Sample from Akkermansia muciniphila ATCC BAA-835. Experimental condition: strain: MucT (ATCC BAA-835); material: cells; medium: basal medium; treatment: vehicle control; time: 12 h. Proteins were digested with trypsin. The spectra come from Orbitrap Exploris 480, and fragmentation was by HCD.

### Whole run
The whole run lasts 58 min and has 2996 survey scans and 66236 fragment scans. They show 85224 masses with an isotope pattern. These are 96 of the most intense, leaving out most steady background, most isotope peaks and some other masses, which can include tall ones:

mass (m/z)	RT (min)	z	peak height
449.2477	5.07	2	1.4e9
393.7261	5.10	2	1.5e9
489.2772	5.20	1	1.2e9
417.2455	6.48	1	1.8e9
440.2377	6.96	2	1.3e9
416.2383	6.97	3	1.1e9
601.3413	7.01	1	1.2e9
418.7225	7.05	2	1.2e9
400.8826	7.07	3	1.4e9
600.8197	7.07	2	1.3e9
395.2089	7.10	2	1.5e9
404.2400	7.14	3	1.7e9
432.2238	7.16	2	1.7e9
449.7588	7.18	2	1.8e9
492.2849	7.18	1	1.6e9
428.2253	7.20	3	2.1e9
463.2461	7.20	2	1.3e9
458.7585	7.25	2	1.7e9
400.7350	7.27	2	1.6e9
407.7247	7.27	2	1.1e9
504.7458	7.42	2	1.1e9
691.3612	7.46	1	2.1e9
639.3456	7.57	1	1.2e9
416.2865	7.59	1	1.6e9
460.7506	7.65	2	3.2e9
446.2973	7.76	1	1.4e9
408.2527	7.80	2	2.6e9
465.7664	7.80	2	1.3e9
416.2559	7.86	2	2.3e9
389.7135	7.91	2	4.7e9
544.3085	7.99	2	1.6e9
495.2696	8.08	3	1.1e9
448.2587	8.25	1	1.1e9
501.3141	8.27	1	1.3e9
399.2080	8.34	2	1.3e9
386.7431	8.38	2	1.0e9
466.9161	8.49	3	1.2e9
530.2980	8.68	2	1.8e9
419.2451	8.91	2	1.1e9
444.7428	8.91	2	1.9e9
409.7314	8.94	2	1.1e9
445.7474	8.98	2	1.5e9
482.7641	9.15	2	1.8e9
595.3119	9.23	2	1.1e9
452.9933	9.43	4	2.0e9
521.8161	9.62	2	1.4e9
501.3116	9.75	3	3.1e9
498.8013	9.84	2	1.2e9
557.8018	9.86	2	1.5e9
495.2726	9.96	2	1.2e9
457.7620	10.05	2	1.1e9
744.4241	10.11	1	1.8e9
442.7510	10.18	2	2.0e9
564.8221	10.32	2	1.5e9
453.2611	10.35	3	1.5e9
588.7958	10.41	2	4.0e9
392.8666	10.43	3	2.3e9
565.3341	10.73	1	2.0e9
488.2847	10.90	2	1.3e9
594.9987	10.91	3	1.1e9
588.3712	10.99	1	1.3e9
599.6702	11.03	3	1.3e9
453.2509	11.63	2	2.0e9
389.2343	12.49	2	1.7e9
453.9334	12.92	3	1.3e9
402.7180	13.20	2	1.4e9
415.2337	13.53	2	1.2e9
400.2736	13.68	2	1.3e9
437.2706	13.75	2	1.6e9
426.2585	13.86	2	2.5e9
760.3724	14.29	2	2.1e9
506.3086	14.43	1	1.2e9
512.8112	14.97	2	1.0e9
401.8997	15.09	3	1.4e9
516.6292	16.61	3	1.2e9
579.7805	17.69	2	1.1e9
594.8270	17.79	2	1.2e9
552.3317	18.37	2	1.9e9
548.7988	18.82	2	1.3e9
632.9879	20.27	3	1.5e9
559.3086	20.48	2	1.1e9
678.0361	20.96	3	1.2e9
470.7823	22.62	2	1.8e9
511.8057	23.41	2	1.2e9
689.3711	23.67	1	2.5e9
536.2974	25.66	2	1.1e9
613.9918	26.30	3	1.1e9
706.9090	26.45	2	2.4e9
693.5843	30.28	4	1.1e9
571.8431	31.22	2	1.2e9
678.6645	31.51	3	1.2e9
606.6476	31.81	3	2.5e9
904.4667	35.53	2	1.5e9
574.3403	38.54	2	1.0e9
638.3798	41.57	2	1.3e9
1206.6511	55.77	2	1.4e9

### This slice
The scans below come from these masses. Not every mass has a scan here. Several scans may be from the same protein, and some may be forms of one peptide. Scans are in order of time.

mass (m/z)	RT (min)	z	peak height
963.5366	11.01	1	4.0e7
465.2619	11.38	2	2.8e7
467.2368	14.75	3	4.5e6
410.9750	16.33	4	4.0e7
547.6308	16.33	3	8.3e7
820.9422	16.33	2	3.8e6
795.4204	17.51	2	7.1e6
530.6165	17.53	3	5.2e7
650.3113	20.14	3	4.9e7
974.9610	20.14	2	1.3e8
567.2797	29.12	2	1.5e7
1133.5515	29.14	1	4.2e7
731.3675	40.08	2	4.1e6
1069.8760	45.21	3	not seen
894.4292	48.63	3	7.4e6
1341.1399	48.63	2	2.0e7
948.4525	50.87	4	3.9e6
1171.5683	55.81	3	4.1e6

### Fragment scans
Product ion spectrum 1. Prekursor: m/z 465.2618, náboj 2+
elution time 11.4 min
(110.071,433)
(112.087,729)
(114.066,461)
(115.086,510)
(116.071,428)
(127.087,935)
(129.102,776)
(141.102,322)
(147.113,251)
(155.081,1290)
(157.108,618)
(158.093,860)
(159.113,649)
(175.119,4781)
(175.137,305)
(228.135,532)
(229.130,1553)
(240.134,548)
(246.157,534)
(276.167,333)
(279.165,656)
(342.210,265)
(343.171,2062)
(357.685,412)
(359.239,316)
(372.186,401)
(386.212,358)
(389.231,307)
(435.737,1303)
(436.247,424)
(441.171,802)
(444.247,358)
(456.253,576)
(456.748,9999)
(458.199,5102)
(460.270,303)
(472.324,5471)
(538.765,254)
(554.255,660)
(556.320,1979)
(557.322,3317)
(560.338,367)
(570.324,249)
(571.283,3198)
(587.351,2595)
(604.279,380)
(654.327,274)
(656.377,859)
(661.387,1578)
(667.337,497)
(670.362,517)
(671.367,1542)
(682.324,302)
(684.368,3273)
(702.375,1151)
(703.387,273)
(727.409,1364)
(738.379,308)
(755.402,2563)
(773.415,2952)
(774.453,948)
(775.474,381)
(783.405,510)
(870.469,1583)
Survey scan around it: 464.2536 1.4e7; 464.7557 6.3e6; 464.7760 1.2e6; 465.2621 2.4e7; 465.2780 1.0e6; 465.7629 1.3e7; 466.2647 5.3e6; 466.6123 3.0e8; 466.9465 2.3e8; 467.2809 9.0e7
Putative IDs: {"RADDLIAR": "confident"}
From: ABC transporter related (Amuc_0358, B2UMZ1)
Peak annotations:
(110.071,433) unassigned
(112.087,729) imm. R-17
(114.066,461) unassigned
(115.086,510) unassigned
(116.071,428) unassigned
(127.087,935) unassigned
(129.102,776) unassigned
(141.102,322) unassigned
(147.113,251) unassigned
(155.081,1290) unassigned
(157.108,618) y(1)-18
(158.093,860) y(1)-17
(159.113,649) unassigned
(175.119,4781) y(1)
(175.137,305) unassigned
(228.135,532) unassigned
(229.130,1553) y(2)-17
(240.134,548) unassigned
(246.157,534) y(2)
(276.167,333) unassigned
(279.165,656) unassigned
(342.210,265) y(3)-17
(343.171,2062) b(3)
(357.685,412) unassigned
(359.239,316) y(3)
(372.186,401) unassigned
(386.212,358) unassigned
(389.231,307) unassigned
(435.737,1303) unassigned
(436.247,424) unassigned
(441.171,802) b(4)-17
(444.247,358) unassigned
(456.253,576) precursor-18^2
(456.748,9999) precursor-17^2
(458.199,5102) b(4)
(460.270,303) unassigned
(472.324,5471) y(4)
(538.765,254) unassigned
(554.255,660) b(5)-17
(556.320,1979) unassigned
(557.322,3317) unassigned
(560.338,367) unassigned
(570.324,249) y(5)-17
(571.283,3198) b(5)
(587.351,2595) y(5)
(604.279,380) unassigned
(654.327,274) unassigned
(656.377,859) unassigned
(661.387,1578) unassigned
(667.337,497) b(6)-17
(670.362,517) unassigned
(671.367,1542) unassigned
(682.324,302) unassigned
(684.368,3273) b(6)
(702.375,1151) y(6)
(703.387,273) unassigned
(727.409,1364) a(7)
(738.379,308) b(7)-17
(755.402,2563) b(7)
(773.415,2952) y(7)
(774.453,948) unassigned
(775.474,381) unassigned
(783.405,510) unassigned
(870.469,1583) unassigned

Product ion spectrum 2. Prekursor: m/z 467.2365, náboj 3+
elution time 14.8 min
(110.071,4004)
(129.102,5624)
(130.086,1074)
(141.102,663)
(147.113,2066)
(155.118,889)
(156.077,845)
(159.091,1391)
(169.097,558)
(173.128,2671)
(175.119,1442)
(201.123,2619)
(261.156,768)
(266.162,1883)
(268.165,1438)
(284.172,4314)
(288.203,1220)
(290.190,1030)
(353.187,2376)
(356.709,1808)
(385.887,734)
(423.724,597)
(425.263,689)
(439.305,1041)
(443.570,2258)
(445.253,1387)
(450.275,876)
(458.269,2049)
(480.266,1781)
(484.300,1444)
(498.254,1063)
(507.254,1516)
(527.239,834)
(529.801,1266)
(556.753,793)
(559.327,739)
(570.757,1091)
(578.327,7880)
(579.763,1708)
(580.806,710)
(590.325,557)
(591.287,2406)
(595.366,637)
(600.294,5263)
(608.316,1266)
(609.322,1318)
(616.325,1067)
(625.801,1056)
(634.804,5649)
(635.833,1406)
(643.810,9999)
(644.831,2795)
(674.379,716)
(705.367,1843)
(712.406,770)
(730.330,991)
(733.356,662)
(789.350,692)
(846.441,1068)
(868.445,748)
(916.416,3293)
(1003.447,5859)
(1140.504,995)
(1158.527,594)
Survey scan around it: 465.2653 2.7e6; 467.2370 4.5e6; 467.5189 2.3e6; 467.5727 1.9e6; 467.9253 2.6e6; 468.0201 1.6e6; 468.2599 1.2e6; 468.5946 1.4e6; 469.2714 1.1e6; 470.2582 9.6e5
Putative IDs: {"LSWTREEVDHK": "confident"}
From: Glutamate dehydrogenase (Amuc_2051, B2UP90)
Peak annotations:
(110.071,4004) imm. H
(129.102,5624) y(1)-18
(130.086,1074) y(1)-17
(141.102,663) unassigned
(147.113,2066) y(1)
(155.118,889) unassigned
(156.077,845) unassigned
(159.091,1391) imm. W
(169.097,558) unassigned
(173.128,2671) a(2)
(175.119,1442) unassigned
(201.123,2619) b(2)
(261.156,768) unassigned
(266.162,1883) y(2)-18
(268.165,1438) unassigned
(284.172,4314) y(2)
(288.203,1220) unassigned
(290.190,1030) unassigned
(353.187,2376) unassigned
(356.709,1808) unassigned
(385.887,734) unassigned
(423.724,597) unassigned
(425.263,689) unassigned
(439.305,1041) unassigned
(443.570,2258) unassigned
(445.253,1387) unassigned
(450.275,876) unassigned
(458.269,2049) unassigned
(480.266,1781) unassigned
(484.300,1444) unassigned
(498.254,1063) y(8)-18^2
(507.254,1516) y(8)^2
(527.239,834) unassigned
(529.801,1266) unassigned
(556.753,793) unassigned
(559.327,739) unassigned
(570.757,1091) unassigned
(578.327,7880) unassigned
(579.763,1708) unassigned
(580.806,710) unassigned
(590.325,557) unassigned
(591.287,2406) y(9)-18^2
(595.366,637) unassigned
(600.294,5263) y(9)^2
(608.316,1266) unassigned
(609.322,1318) unassigned
(616.325,1067) unassigned
(625.801,1056) unassigned
(634.804,5649) y(10)-18^2
(635.833,1406) unassigned
(643.810,9999) y(10)^2
(644.831,2795) unassigned
(674.379,716) unassigned
(705.367,1843) unassigned
(712.406,770) unassigned
(730.330,991) unassigned
(733.356,662) unassigned
(789.350,692) unassigned
(846.441,1068) unassigned
(868.445,748) unassigned
(916.416,3293) unassigned
(1003.447,5859) unassigned
(1140.504,995) unassigned
(1158.527,594) unassigned

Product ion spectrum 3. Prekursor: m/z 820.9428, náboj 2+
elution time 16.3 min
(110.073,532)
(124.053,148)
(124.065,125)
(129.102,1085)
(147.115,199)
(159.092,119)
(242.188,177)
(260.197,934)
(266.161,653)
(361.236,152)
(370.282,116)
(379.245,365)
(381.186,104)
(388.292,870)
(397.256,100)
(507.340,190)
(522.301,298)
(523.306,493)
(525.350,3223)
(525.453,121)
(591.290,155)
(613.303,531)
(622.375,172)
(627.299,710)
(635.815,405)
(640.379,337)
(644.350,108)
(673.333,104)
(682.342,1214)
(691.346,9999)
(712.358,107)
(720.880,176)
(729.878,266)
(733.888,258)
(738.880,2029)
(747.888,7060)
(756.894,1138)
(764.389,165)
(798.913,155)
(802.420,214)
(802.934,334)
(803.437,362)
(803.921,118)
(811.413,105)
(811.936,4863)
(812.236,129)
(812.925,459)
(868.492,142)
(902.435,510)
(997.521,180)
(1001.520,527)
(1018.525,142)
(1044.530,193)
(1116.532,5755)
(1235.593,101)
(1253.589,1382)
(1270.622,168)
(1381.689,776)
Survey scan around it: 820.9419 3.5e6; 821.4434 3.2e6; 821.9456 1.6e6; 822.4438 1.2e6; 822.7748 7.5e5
Against scan 2, this peptide measures about 241.18 Da heavier. Recurring here: that scan's y(1). Shifted by that mass, divided by the ion's charge: scan 2's y(2) to 525.35 (y(4) here), y(9)^2 to 720.88 (y(11)^2 here).
Putative IDs: {"LSWTREEVDHKLK": "confident"}
From: Glutamate dehydrogenase (Amuc_2051, B2UP90)
Peak annotations:
(110.073,532) imm. H
(124.053,148) unassigned
(124.065,125) unassigned
(129.102,1085) y(1)-18
(147.115,199) y(1)
(159.092,119) imm. W
(242.188,177) y(2)-18
(260.197,934) y(2)
(266.161,653) internal HK
(361.236,152) unassigned
(370.282,116) y(3)-18
(379.245,365) internal HKL
(381.186,104) internal DHK
(388.292,870) y(3)
(397.256,100) unassigned
(507.340,190) y(4)-18
(522.301,298) unassigned
(523.306,493) unassigned
(525.350,3223) y(4)
(525.453,121) unassigned
(591.290,155) unassigned
(613.303,531) unassigned
(622.375,172) unassigned
(627.299,710) b(10)^2
(635.815,405) unassigned
(640.379,337) y(5)
(644.350,108) b(5)
(673.333,104) unassigned
(682.342,1214) b(11)-18^2
(691.346,9999) b(11)^2
(712.358,107) unassigned
(720.880,176) y(11)^2
(729.878,266) unassigned
(733.888,258) unassigned
(738.880,2029) b(12)-18^2
(747.888,7060) b(12)^2
(756.894,1138) unassigned
(764.389,165) unassigned
(798.913,155) unassigned
(802.420,214) unassigned
(802.934,334) unassigned
(803.437,362) unassigned
(803.921,118) unassigned
(811.413,105) unassigned
(811.936,4863) precursor-18^2
(812.236,129) unassigned
(812.925,459) unassigned
(868.492,142) y(7)
(902.435,510) b(7)
(997.521,180) unassigned
(1001.520,527) unassigned
(1018.525,142) unassigned
(1044.530,193) unassigned
(1116.532,5755) b(9)
(1235.593,101) unassigned
(1253.589,1382) b(10)
(1270.622,168) unassigned
(1381.689,776) b(11)

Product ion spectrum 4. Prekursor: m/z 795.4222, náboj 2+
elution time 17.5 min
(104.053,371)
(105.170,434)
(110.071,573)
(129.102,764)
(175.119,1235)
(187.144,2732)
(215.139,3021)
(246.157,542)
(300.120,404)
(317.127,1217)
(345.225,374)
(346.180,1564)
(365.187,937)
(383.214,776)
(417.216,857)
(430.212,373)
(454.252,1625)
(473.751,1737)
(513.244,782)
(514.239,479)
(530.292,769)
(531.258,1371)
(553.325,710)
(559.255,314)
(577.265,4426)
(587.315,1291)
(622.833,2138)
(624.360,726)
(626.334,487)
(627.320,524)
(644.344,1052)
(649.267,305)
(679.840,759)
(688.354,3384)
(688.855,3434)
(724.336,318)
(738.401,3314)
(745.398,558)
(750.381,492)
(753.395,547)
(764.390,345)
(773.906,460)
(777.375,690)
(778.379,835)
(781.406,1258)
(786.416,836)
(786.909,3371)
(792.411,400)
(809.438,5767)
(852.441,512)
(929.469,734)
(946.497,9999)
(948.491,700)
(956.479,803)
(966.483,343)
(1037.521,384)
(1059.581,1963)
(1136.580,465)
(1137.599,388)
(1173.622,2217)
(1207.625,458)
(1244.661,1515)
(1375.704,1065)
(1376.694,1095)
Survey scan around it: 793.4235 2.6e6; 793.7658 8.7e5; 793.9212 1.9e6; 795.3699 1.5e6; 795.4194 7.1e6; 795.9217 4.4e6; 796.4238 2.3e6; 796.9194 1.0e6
Putative IDs: {"TIMANIHANAVAHAR": "confident"}
From: Glutamate dehydrogenase (Amuc_2051, B2UP90)
Peak annotations:
(104.053,371) imm. M
(105.170,434) unassigned
(110.071,573) imm. H
(129.102,764) unassigned
(175.119,1235) y(1)
(187.144,2732) a(2)
(215.139,3021) b(2)
(246.157,542) y(2)
(300.120,404) unassigned
(317.127,1217) internal MAN
(345.225,374) unassigned
(346.180,1564) b(3)
(365.187,937) unassigned
(383.214,776) y(3)
(417.216,857) b(4)
(430.212,373) internal IMAN
(454.252,1625) y(4)
(473.751,1737) y(9)^2
(513.244,782) b(5)-18
(514.239,479) unassigned
(530.292,769) y(10)^2
(531.258,1371) b(5)
(553.325,710) y(5)
(559.255,314) unassigned
(577.265,4426) unassigned
(587.315,1291) y(11)^2
(622.833,2138) y(12)^2
(624.360,726) y(6)
(626.334,487) b(6)-18
(627.320,524) b(6)-17
(644.344,1052) b(6)
(649.267,305) unassigned
(679.840,759) y(13)-17^2
(688.354,3384) y(13)^2
(688.855,3434) y(13)^2 M+1
(724.336,318) unassigned
(738.401,3314) y(7)
(745.398,558) unassigned
(750.381,492) unassigned
(753.395,547) unassigned
(764.390,345) unassigned
(773.906,460) unassigned
(777.375,690) unassigned
(778.379,835) unassigned
(781.406,1258) b(7)
(786.416,836) precursor-18^2
(786.909,3371) precursor-17^2
(792.411,400) y(8)-17
(809.438,5767) y(8)
(852.441,512) b(8)
(929.469,734) y(9)-17
(946.497,9999) y(9)
(948.491,700) unassigned
(956.479,803) unassigned
(966.483,343) b(9)
(1037.521,384) b(10)
(1059.581,1963) y(10)
(1136.580,465) b(11)
(1137.599,388) unassigned
(1173.622,2217) y(11)
(1207.625,458) b(12)
(1244.661,1515) y(12)
(1375.704,1065) y(13)
(1376.694,1095) unassigned

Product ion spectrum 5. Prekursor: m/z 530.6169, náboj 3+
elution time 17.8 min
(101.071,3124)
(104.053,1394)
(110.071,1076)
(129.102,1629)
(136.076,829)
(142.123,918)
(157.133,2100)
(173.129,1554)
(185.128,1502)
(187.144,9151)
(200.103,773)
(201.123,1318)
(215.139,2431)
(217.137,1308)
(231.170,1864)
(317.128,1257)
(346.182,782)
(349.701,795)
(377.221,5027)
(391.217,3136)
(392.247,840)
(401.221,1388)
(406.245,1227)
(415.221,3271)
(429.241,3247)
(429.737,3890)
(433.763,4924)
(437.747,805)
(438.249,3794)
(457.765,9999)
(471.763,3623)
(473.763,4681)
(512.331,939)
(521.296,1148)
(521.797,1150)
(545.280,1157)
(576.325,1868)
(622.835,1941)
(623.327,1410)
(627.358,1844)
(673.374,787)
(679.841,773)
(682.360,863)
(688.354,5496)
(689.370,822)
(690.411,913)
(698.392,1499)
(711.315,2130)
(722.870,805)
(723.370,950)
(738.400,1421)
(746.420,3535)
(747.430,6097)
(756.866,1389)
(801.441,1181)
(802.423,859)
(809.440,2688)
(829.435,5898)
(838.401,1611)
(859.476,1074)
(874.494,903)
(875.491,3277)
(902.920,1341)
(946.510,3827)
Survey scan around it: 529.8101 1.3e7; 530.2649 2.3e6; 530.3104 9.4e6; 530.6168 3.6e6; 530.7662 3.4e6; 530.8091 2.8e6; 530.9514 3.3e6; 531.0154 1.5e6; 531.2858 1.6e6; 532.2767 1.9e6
Same neutral mass as scan 4, at another charge and at about the same time. Recurring here: scan 4's b(2), b(3), y(7), y(8), y(12)^2 and y(13)^2.
Putative IDs: {"TIMANIHANAVAHAR": "fairly confident"}
From: Glutamate dehydrogenase (Amuc_2051, B2UP90)
Peak annotations:
(101.071,3124) unassigned
(104.053,1394) imm. M
(110.071,1076) imm. H
(129.102,1629) unassigned
(136.076,829) unassigned
(142.123,918) unassigned
(157.133,2100) unassigned
(173.129,1554) unassigned
(185.128,1502) unassigned
(187.144,9151) a(2)
(200.103,773) unassigned
(201.123,1318) unassigned
(215.139,2431) b(2)
(217.137,1308) unassigned
(231.170,1864) unassigned
(317.128,1257) internal MAN
(346.182,782) b(3)
(349.701,795) unassigned
(377.221,5027) unassigned
(391.217,3136) unassigned
(392.247,840) unassigned
(401.221,1388) unassigned
(406.245,1227) unassigned
(415.221,3271) unassigned
(429.241,3247) unassigned
(429.737,3890) unassigned
(433.763,4924) unassigned
(437.747,805) unassigned
(438.249,3794) unassigned
(457.765,9999) unassigned
(471.763,3623) unassigned
(473.763,4681) unassigned
(512.331,939) unassigned
(521.296,1148) unassigned
(521.797,1150) unassigned
(545.280,1157) unassigned
(576.325,1868) unassigned
(622.835,1941) y(12)^2
(623.327,1410) unassigned
(627.358,1844) unassigned
(673.374,787) unassigned
(679.841,773) y(13)-17^2
(682.360,863) unassigned
(688.354,5496) y(13)^2
(689.370,822) unassigned
(690.411,913) unassigned
(698.392,1499) unassigned
(711.315,2130) unassigned
(722.870,805) unassigned
(723.370,950) unassigned
(738.400,1421) y(7)
(746.420,3535) unassigned
(747.430,6097) unassigned
(756.866,1389) unassigned
(801.441,1181) unassigned
(802.423,859) unassigned
(809.440,2688) y(8)
(829.435,5898) unassigned
(838.401,1611) unassigned
(859.476,1074) unassigned
(874.494,903) unassigned
(875.491,3277) unassigned
(902.920,1341) unassigned
(946.510,3827) unassigned

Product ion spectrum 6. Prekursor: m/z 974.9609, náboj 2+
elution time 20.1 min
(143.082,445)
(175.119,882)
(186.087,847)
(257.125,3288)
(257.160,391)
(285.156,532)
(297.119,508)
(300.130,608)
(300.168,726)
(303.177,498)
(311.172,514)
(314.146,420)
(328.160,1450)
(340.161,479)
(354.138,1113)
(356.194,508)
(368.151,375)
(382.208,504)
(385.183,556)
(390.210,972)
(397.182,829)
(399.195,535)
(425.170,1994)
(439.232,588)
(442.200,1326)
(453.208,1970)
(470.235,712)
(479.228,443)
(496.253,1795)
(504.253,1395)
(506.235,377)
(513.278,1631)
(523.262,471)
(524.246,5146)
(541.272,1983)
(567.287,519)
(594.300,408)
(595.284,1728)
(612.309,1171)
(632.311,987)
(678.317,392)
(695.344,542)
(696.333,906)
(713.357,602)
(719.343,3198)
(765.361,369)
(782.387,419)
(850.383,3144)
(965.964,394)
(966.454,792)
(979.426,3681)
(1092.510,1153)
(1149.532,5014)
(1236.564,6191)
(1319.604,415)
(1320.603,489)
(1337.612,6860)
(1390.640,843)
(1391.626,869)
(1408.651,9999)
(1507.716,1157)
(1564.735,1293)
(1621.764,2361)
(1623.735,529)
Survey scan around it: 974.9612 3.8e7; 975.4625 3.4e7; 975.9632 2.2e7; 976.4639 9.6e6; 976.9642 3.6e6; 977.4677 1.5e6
Putative IDs: {"AANAGGVATSGLEMSQNSQR": "confident"}
From: Glutamate dehydrogenase (Amuc_2051, B2UP90)
Peak annotations:
(143.082,445) b(2)
(175.119,882) y(1)
(186.087,847) internal AN
(257.125,3288) b(3)
(257.160,391) unassigned
(285.156,532) internal AGGV
(297.119,508) unassigned
(300.130,608) internal NAGG
(300.168,726) a(4)
(303.177,498) y(2)
(311.172,514) unassigned
(314.146,420) internal ANAG
(328.160,1450) b(4)
(340.161,479) unassigned
(354.138,1113) unassigned
(356.194,508) unassigned
(368.151,375) unassigned
(382.208,504) unassigned
(385.183,556) b(5)
(390.210,972) y(3)
(397.182,829) unassigned
(399.195,535) unassigned
(425.170,1994) unassigned
(439.232,588) unassigned
(442.200,1326) b(6)
(453.208,1970) unassigned
(470.235,712) unassigned
(479.228,443) unassigned
(496.253,1795) unassigned
(504.253,1395) y(4)
(506.235,377) unassigned
(513.278,1631) a(7)
(523.262,471) b(7)-18
(524.246,5146) b(7)-17
(541.272,1983) b(7)
(567.287,519) unassigned
(594.300,408) b(8)-18
(595.284,1728) b(8)-17
(612.309,1171) b(8)
(632.311,987) y(5)
(678.317,392) unassigned
(695.344,542) b(9)-18
(696.333,906) b(9)-17
(713.357,602) b(9)
(719.343,3198) y(6)
(765.361,369) unassigned
(782.387,419) unassigned
(850.383,3144) y(7)
(965.964,394) unassigned
(966.454,792) precursor-17^2
(979.426,3681) y(8)
(1092.510,1153) y(9)
(1149.532,5014) y(10)
(1236.564,6191) y(11)
(1319.604,415) y(12)-18
(1320.603,489) y(12)-18 M+1
(1337.612,6860) y(12)
(1390.640,843) y(13)-18
(1391.626,869) y(13)-17
(1408.651,9999) y(13)
(1507.716,1157) y(14)
(1564.735,1293) y(15)
(1621.764,2361) y(16)
(1623.735,529) unassigned

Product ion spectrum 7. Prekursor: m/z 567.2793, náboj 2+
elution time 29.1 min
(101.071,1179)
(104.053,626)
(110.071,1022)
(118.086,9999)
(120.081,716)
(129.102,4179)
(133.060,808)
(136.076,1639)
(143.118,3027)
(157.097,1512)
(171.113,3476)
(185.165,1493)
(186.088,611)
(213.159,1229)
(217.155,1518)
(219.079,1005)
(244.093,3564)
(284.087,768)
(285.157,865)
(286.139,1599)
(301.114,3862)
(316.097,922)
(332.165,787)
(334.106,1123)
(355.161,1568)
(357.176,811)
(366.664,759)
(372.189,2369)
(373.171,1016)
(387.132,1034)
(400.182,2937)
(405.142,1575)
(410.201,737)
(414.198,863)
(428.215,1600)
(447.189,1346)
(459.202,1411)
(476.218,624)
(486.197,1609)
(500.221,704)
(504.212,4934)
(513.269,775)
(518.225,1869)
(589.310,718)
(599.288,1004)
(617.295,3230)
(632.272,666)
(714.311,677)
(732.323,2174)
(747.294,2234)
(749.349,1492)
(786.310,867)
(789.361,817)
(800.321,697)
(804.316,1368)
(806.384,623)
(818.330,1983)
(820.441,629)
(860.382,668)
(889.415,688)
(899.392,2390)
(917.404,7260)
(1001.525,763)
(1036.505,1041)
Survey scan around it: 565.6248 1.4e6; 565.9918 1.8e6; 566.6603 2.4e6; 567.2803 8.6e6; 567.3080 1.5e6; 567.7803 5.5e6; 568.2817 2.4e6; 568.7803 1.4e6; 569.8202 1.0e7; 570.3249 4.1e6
Putative IDs: {"VADSMIDQGVV": "confident"}
From: Glutamate dehydrogenase (Amuc_2051, B2UP90)
Peak annotations:
(101.071,1179) imm. Q
(104.053,626) imm. M
(110.071,1022) unassigned
(118.086,9999) y(1)
(120.081,716) unassigned
(129.102,4179) internal GV-28
(133.060,808) unassigned
(136.076,1639) unassigned
(143.118,3027) a(2)
(157.097,1512) internal GV
(171.113,3476) b(2)
(185.165,1493) unassigned
(186.088,611) internal QG
(213.159,1229) unassigned
(217.155,1518) y(2)
(219.079,1005) internal SM
(244.093,3564) internal DQ
(284.087,768) unassigned
(285.157,865) internal QGV
(286.139,1599) b(3)
(301.114,3862) internal DQG
(316.097,922) internal DSM-18
(332.165,787) internal SMI
(334.106,1123) internal DSM
(355.161,1568) b(4)-18
(357.176,811) internal IDQ
(366.664,759) unassigned
(372.189,2369) unassigned
(373.171,1016) b(4)
(387.132,1034) unassigned
(400.182,2937) internal DQGV
(405.142,1575) internal ADSM
(410.201,737) unassigned
(414.198,863) internal IDQG
(428.215,1600) unassigned
(447.189,1346) internal DSMI
(459.202,1411) unassigned
(476.218,624) a(5)
(486.197,1609) b(5)-18
(500.221,704) unassigned
(504.212,4934) b(5)
(513.269,775) unassigned
(518.225,1869) unassigned
(589.310,718) unassigned
(599.288,1004) b(6)-18
(617.295,3230) b(6)
(632.272,666) unassigned
(714.311,677) b(7)-18
(732.323,2174) b(7)
(747.294,2234) unassigned
(749.349,1492) unassigned
(786.310,867) unassigned
(789.361,817) unassigned
(800.321,697) unassigned
(804.316,1368) unassigned
(806.384,623) unassigned
(818.330,1983) unassigned
(820.441,629) unassigned
(860.382,668) b(8)
(889.415,688) unassigned
(899.392,2390) b(9)-18
(917.404,7260) b(9)
(1001.525,763) unassigned
(1036.505,1041) unassigned

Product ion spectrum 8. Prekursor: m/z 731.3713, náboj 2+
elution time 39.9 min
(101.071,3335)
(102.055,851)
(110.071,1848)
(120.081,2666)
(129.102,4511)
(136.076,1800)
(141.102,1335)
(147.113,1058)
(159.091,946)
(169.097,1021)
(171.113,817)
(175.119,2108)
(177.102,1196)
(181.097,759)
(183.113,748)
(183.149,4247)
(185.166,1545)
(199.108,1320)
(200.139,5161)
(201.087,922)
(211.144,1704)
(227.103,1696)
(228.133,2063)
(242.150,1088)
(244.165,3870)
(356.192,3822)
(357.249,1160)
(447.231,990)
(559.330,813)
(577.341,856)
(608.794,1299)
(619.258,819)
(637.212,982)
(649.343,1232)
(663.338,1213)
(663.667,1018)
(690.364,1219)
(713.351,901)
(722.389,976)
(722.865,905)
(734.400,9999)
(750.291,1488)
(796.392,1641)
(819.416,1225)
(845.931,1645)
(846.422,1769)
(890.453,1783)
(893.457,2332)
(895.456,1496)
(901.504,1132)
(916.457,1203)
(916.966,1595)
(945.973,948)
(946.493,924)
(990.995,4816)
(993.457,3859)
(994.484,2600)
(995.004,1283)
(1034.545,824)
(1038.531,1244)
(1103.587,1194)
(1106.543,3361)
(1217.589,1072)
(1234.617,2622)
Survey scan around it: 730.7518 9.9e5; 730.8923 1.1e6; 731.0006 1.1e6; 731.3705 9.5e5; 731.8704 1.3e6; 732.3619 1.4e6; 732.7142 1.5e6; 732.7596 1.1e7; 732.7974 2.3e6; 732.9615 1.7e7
Putative IDs: {"NLQLCAEMAMLPK": "confident"}
From: ABC transporter related (Amuc_0358, B2UMZ1)
Peak annotations:
(101.071,3335) imm. Q
(102.055,851) imm. E
(110.071,1848) unassigned
(120.081,2666) unassigned
(129.102,4511) y(1)-18
(136.076,1800) unassigned
(141.102,1335) unassigned
(147.113,1058) y(1)
(159.091,946) unassigned
(169.097,1021) unassigned
(171.113,817) unassigned
(175.119,2108) unassigned
(177.102,1196) unassigned
(181.097,759) unassigned
(183.113,748) unassigned
(183.149,4247) unassigned
(185.166,1545) unassigned
(199.108,1320) unassigned
(200.139,5161) a(2)
(201.087,922) unassigned
(211.144,1704) unassigned
(227.103,1696) unassigned
(228.133,2063) b(2)
(242.150,1088) unassigned
(244.165,3870) y(2)
(356.192,3822) b(3)
(357.249,1160) y(3)
(447.231,990) unassigned
(559.330,813) y(5)
(577.341,856) unassigned
(608.794,1299) y(11)-18^2
(619.258,819) unassigned
(637.212,982) unassigned
(649.343,1232) unassigned
(663.338,1213) unassigned
(663.667,1018) unassigned
(690.364,1219) y(6)
(713.351,901) unassigned
(722.389,976) unassigned
(722.865,905) precursor-17^2
(734.400,9999) unassigned
(750.291,1488) unassigned
(796.392,1641) unassigned
(819.416,1225) y(7)
(845.931,1645) unassigned
(846.422,1769) unassigned
(890.453,1783) y(8)
(893.457,2332) unassigned
(895.456,1496) unassigned
(901.504,1132) unassigned
(916.457,1203) unassigned
(916.966,1595) unassigned
(945.973,948) unassigned
(946.493,924) unassigned
(990.995,4816) unassigned
(993.457,3859) y(9)
(994.484,2600) unassigned
(995.004,1283) unassigned
(1034.545,824) unassigned
(1038.531,1244) unassigned
(1103.587,1194) unassigned
(1106.543,3361) y(10)
(1217.589,1072) y(11)-17
(1234.617,2622) y(11)

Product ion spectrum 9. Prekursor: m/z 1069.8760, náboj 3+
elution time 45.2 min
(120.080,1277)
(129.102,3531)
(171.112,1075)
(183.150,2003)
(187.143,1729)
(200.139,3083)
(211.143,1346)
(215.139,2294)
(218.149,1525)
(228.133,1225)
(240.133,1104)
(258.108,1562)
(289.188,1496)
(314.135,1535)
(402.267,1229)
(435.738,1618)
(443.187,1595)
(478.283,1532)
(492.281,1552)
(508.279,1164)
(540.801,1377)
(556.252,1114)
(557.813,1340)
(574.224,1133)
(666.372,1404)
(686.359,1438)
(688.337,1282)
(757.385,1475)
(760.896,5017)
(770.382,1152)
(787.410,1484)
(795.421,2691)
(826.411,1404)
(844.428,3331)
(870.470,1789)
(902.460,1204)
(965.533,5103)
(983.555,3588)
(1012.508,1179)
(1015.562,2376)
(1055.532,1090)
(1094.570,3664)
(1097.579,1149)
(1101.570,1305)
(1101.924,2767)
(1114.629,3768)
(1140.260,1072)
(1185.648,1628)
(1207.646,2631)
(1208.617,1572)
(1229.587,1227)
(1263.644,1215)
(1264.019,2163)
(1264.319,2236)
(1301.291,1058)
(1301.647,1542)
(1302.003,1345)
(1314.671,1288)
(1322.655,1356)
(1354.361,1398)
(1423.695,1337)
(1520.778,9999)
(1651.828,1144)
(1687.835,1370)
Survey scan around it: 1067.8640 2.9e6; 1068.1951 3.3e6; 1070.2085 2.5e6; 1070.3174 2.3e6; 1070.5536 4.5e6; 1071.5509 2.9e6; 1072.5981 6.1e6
Putative IDs: {"TLIKNGC[Propionamide]TLVAEGANMPTDLEGIETYLAAK": "leaning"}
From: Glutamate dehydrogenase (Amuc_2051, B2UP90), if the peptide is right
Peak annotations:
(120.080,1277) unassigned
(129.102,3531) y(1)-18
(171.112,1075) internal VA
(183.150,2003) unassigned
(187.143,1729) a(2)
(200.139,3083) y(2)-18
(211.143,1346) unassigned
(215.139,2294) b(2)
(218.149,1525) y(2)
(228.133,1225) unassigned
(240.133,1104) unassigned
(258.108,1562) internal AEG
(289.188,1496) y(3)
(314.135,1535) internal PTD
(402.267,1229) y(4)
(435.738,1618) unassigned
(443.187,1595) unassigned
(478.283,1532) unassigned
(492.281,1552) unassigned
(508.279,1164) b(9)^2
(540.801,1377) unassigned
(556.252,1114) unassigned
(557.813,1340) b(10)^2
(574.224,1133) unassigned
(666.372,1404) y(6)
(686.359,1438) b(13)^2
(688.337,1282) unassigned
(757.385,1475) unassigned
(760.896,5017) y(14)^2
(770.382,1152) b(15)-17^2
(787.410,1484) unassigned
(795.421,2691) y(7)
(826.411,1404) y(15)^2
(844.428,3331) b(16)^2
(870.470,1789) unassigned
(902.460,1204) b(8)
(965.533,5103) y(9)
(983.555,3588) unassigned
(1012.508,1179) unassigned
(1015.562,2376) b(9)
(1055.532,1090) unassigned
(1094.570,3664) y(10)
(1097.579,1149) unassigned
(1101.570,1305) unassigned
(1101.924,2767) unassigned
(1114.629,3768) b(10)
(1140.260,1072) unassigned
(1185.648,1628) b(11)
(1207.646,2631) y(11)
(1208.617,1572) unassigned
(1229.587,1227) unassigned
(1263.644,1215) unassigned
(1264.019,2163) unassigned
(1264.319,2236) unassigned
(1301.291,1058) unassigned
(1301.647,1542) unassigned
(1302.003,1345) unassigned
(1314.671,1288) unassigned
(1322.655,1356) unassigned
(1354.361,1398) unassigned
(1423.695,1337) unassigned
(1520.778,9999) y(14)
(1651.828,1144) y(15)
(1687.835,1370) b(16)

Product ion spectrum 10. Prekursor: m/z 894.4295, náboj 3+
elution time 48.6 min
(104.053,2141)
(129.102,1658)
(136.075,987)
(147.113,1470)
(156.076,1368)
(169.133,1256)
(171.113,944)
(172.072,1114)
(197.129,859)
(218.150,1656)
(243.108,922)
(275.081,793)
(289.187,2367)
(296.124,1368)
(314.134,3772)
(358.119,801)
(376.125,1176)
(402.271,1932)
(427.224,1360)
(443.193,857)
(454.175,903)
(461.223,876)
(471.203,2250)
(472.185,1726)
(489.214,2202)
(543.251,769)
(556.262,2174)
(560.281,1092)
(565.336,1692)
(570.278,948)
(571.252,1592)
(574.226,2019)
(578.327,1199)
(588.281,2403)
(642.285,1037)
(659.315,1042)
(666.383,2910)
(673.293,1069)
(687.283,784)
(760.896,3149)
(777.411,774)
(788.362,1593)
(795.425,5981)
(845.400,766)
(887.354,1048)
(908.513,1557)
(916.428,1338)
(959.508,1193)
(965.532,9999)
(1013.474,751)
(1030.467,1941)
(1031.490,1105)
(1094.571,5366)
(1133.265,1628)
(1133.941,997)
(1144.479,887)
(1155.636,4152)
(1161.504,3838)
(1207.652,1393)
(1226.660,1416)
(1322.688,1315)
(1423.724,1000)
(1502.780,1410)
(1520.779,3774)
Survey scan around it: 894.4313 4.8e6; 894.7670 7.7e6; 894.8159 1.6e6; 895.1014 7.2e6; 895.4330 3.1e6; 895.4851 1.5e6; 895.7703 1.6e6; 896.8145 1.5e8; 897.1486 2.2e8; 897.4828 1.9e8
Putative IDs: {"NGCTLVAEGANMPTDLEGIETYLAAK": "confident"}
From: Glutamate dehydrogenase (Amuc_2051, B2UP90)
Peak annotations:
(104.053,2141) imm. M
(129.102,1658) y(1)-18
(136.075,987) imm. Y
(147.113,1470) y(1)
(156.076,1368) unassigned
(169.133,1256) unassigned
(171.113,944) internal VA
(172.072,1114) b(2)
(197.129,859) unassigned
(218.150,1656) y(2)
(243.108,922) internal GAN
(275.081,793) b(3)
(289.187,2367) y(3)
(296.124,1368) internal PTD-18
(314.134,3772) internal PTD
(358.119,801) b(4)-18
(376.125,1176) b(4)
(402.271,1932) y(4)
(427.224,1360) unassigned
(443.193,857) unassigned
(454.175,903) unassigned
(461.223,876) unassigned
(471.203,2250) b(5)-18
(472.185,1726) b(5)-17
(489.214,2202) b(5)
(543.251,769) unassigned
(556.262,2174) internal PTDLE
(560.281,1092) unassigned
(565.336,1692) y(5)
(570.278,948) b(6)-18
(571.252,1592) b(6)-17
(574.226,2019) unassigned
(578.327,1199) unassigned
(588.281,2403) b(6)
(642.285,1037) b(7)-17
(659.315,1042) b(7)
(666.383,2910) y(6)
(673.293,1069) unassigned
(687.283,784) unassigned
(760.896,3149) y(14)^2
(777.411,774) y(7)-18
(788.362,1593) b(8)
(795.425,5981) y(7)
(845.400,766) unassigned
(887.354,1048) unassigned
(908.513,1557) y(8)
(916.428,1338) b(10)
(959.508,1193) unassigned
(965.532,9999) y(9)
(1013.474,751) unassigned
(1030.467,1941) b(11)
(1031.490,1105) unassigned
(1094.571,5366) y(10)
(1133.265,1628) unassigned
(1133.941,997) unassigned
(1144.479,887) b(12)-17
(1155.636,4152) unassigned
(1161.504,3838) b(12)
(1207.652,1393) y(11)
(1226.660,1416) unassigned
(1322.688,1315) y(12)
(1423.724,1000) y(13)
(1502.780,1410) y(14)-18
(1520.779,3774) y(14)

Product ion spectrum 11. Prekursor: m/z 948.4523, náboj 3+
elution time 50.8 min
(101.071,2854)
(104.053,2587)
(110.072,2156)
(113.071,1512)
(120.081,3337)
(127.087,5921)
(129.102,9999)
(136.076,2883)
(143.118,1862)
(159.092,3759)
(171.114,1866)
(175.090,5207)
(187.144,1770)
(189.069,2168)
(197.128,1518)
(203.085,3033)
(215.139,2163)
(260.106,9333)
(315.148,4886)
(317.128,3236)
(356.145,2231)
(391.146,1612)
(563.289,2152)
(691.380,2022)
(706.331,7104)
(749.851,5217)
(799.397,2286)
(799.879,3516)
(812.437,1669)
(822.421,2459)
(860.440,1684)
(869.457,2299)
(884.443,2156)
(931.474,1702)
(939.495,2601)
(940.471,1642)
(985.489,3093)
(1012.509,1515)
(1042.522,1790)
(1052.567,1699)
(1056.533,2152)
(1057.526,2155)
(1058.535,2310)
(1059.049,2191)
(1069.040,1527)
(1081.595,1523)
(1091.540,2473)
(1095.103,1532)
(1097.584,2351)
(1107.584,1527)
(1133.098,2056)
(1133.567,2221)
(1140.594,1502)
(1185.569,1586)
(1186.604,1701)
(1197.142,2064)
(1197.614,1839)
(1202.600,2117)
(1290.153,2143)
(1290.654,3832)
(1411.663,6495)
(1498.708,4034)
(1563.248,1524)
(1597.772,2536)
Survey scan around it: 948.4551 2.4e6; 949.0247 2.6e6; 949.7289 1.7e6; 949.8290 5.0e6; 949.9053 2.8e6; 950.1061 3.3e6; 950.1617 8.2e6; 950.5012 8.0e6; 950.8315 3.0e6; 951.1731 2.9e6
Putative IDs: unknown

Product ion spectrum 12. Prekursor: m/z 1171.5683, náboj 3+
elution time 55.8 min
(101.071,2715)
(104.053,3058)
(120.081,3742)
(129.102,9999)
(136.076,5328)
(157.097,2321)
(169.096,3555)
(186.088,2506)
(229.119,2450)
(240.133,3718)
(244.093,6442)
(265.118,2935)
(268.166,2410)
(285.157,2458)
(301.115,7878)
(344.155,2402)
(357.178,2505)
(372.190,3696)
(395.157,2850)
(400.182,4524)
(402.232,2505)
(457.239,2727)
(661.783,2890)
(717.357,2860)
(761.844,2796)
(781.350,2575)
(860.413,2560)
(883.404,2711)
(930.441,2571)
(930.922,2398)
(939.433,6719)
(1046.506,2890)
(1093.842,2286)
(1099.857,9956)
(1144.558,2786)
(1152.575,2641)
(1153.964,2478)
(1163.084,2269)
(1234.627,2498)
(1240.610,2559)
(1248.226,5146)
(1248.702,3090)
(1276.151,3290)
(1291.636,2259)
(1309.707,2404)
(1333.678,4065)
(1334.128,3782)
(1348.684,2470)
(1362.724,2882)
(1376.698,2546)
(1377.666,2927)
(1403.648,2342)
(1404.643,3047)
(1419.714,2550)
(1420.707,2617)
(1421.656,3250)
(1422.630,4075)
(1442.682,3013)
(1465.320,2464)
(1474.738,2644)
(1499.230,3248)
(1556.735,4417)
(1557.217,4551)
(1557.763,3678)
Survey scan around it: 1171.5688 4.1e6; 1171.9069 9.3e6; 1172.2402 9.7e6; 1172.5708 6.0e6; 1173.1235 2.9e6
Putative IDs: {"EYSSDKSFTNYVTGANIAGFVKVADSMIDQGVV": "tentative"}
From: Glutamate dehydrogenase (Amuc_2051, B2UP90), if the peptide is right
Peak annotations:
(101.071,2715) imm. Q
(104.053,3058) imm. M
(120.081,3742) imm. F
(129.102,9999) unassigned
(136.076,5328) imm. Y
(157.097,2321) unassigned
(169.096,3555) unassigned
(186.088,2506) unassigned
(229.119,2450) unassigned
(240.133,3718) unassigned
(244.093,6442) unassigned
(265.118,2935) a(2)
(268.166,2410) unassigned
(285.157,2458) unassigned
(301.115,7878) unassigned
(344.155,2402) unassigned
(357.178,2505) unassigned
(372.190,3696) unassigned
(395.157,2850) unassigned
(400.182,4524) unassigned
(402.232,2505) y(4)
(457.239,2727) unassigned
(661.783,2890) b(11)^2
(717.357,2860) unassigned
(761.844,2796) b(13)^2
(781.350,2575) b(14)-18^2
(860.413,2560) unassigned
(883.404,2711) unassigned
(930.441,2571) b(17)-18^2
(930.922,2398) b(17)-17^2
(939.433,6719) b(17)^2
(1046.506,2890) unassigned
(1093.842,2286) unassigned
(1099.857,9956) unassigned
(1144.558,2786) unassigned
(1152.575,2641) unassigned
(1153.964,2478) unassigned
(1163.084,2269) unassigned
(1234.627,2498) y(24)^2
(1240.610,2559) unassigned
(1248.226,5146) unassigned
(1248.702,3090) unassigned
(1276.151,3290) y(25)-18^2
(1291.636,2259) unassigned
(1309.707,2404) unassigned
(1333.678,4065) unassigned
(1334.128,3782) unassigned
(1348.684,2470) unassigned
(1362.724,2882) unassigned
(1376.698,2546) unassigned
(1377.666,2927) unassigned
(1403.648,2342) unassigned
(1404.643,3047) unassigned
(1419.714,2550) unassigned
(1420.707,2617) unassigned
(1421.656,3250) unassigned
(1422.630,4075) unassigned
(1442.682,3013) unassigned
(1465.320,2464) unassigned
(1474.738,2644) unassigned
(1499.230,3248) unassigned
(1556.735,4417) unassigned
(1557.217,4551) unassigned
(1557.763,3678) unassigned

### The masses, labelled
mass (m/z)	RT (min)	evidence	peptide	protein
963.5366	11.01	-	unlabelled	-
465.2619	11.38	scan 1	RADDLIAR	ABC transporter related (B2UMZ1)
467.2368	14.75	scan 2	LSWTREEVDHK	Glutamate dehydrogenase (B2UP90)
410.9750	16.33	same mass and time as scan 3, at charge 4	LSWTREEVDHKLK	Glutamate dehydrogenase (B2UP90)
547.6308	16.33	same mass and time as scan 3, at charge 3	LSWTREEVDHKLK	Glutamate dehydrogenase (B2UP90)
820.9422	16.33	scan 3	LSWTREEVDHKLK	Glutamate dehydrogenase (B2UP90)
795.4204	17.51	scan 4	TIMANIHANAVAHAR	Glutamate dehydrogenase (B2UP90)
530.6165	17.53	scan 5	TIMANIHANAVAHAR	Glutamate dehydrogenase (B2UP90)
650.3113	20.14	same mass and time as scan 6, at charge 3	AANAGGVATSGLEMSQNSQR	Glutamate dehydrogenase (B2UP90)
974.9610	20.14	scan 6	AANAGGVATSGLEMSQNSQR	Glutamate dehydrogenase (B2UP90)
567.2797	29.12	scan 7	VADSMIDQGVV	Glutamate dehydrogenase (B2UP90)
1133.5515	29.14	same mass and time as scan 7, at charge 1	VADSMIDQGVV	Glutamate dehydrogenase (B2UP90)
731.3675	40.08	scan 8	NLQLCAEMAMLPK	ABC transporter related (B2UMZ1)
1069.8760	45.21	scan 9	TLIKNGC[Propionamide]TLVAEGANMPTDLEGIETYLAAK (uncertain)	Glutamate dehydrogenase (B2UP90), if the peptide is right
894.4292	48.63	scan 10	NGCTLVAEGANMPTDLEGIETYLAAK	Glutamate dehydrogenase (B2UP90)
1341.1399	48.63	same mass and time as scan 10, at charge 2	NGCTLVAEGANMPTDLEGIETYLAAK	Glutamate dehydrogenase (B2UP90)
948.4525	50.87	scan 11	unlabelled	-
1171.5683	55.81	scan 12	EYSSDKSFTNYVTGANIAGFVKVADSMIDQGVV (uncertain)	Glutamate dehydrogenase (B2UP90), if the peptide is right

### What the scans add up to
- Scans 1 and 8: 2 peptides of ABC transporter related (Amuc_0358, B2UMZ1). These scans cover residues 95-107 and 113-120 of its 210 residues.
- Scans 2, 3, 4, 5, 6, 7 and 10: 6 peptides of Glutamate dehydrogenase (Amuc_2051, B2UP90). These scans cover residues 338-363, 371-418 and 441-451 of its 451 residues. Scans 9 and 12 may belong here too.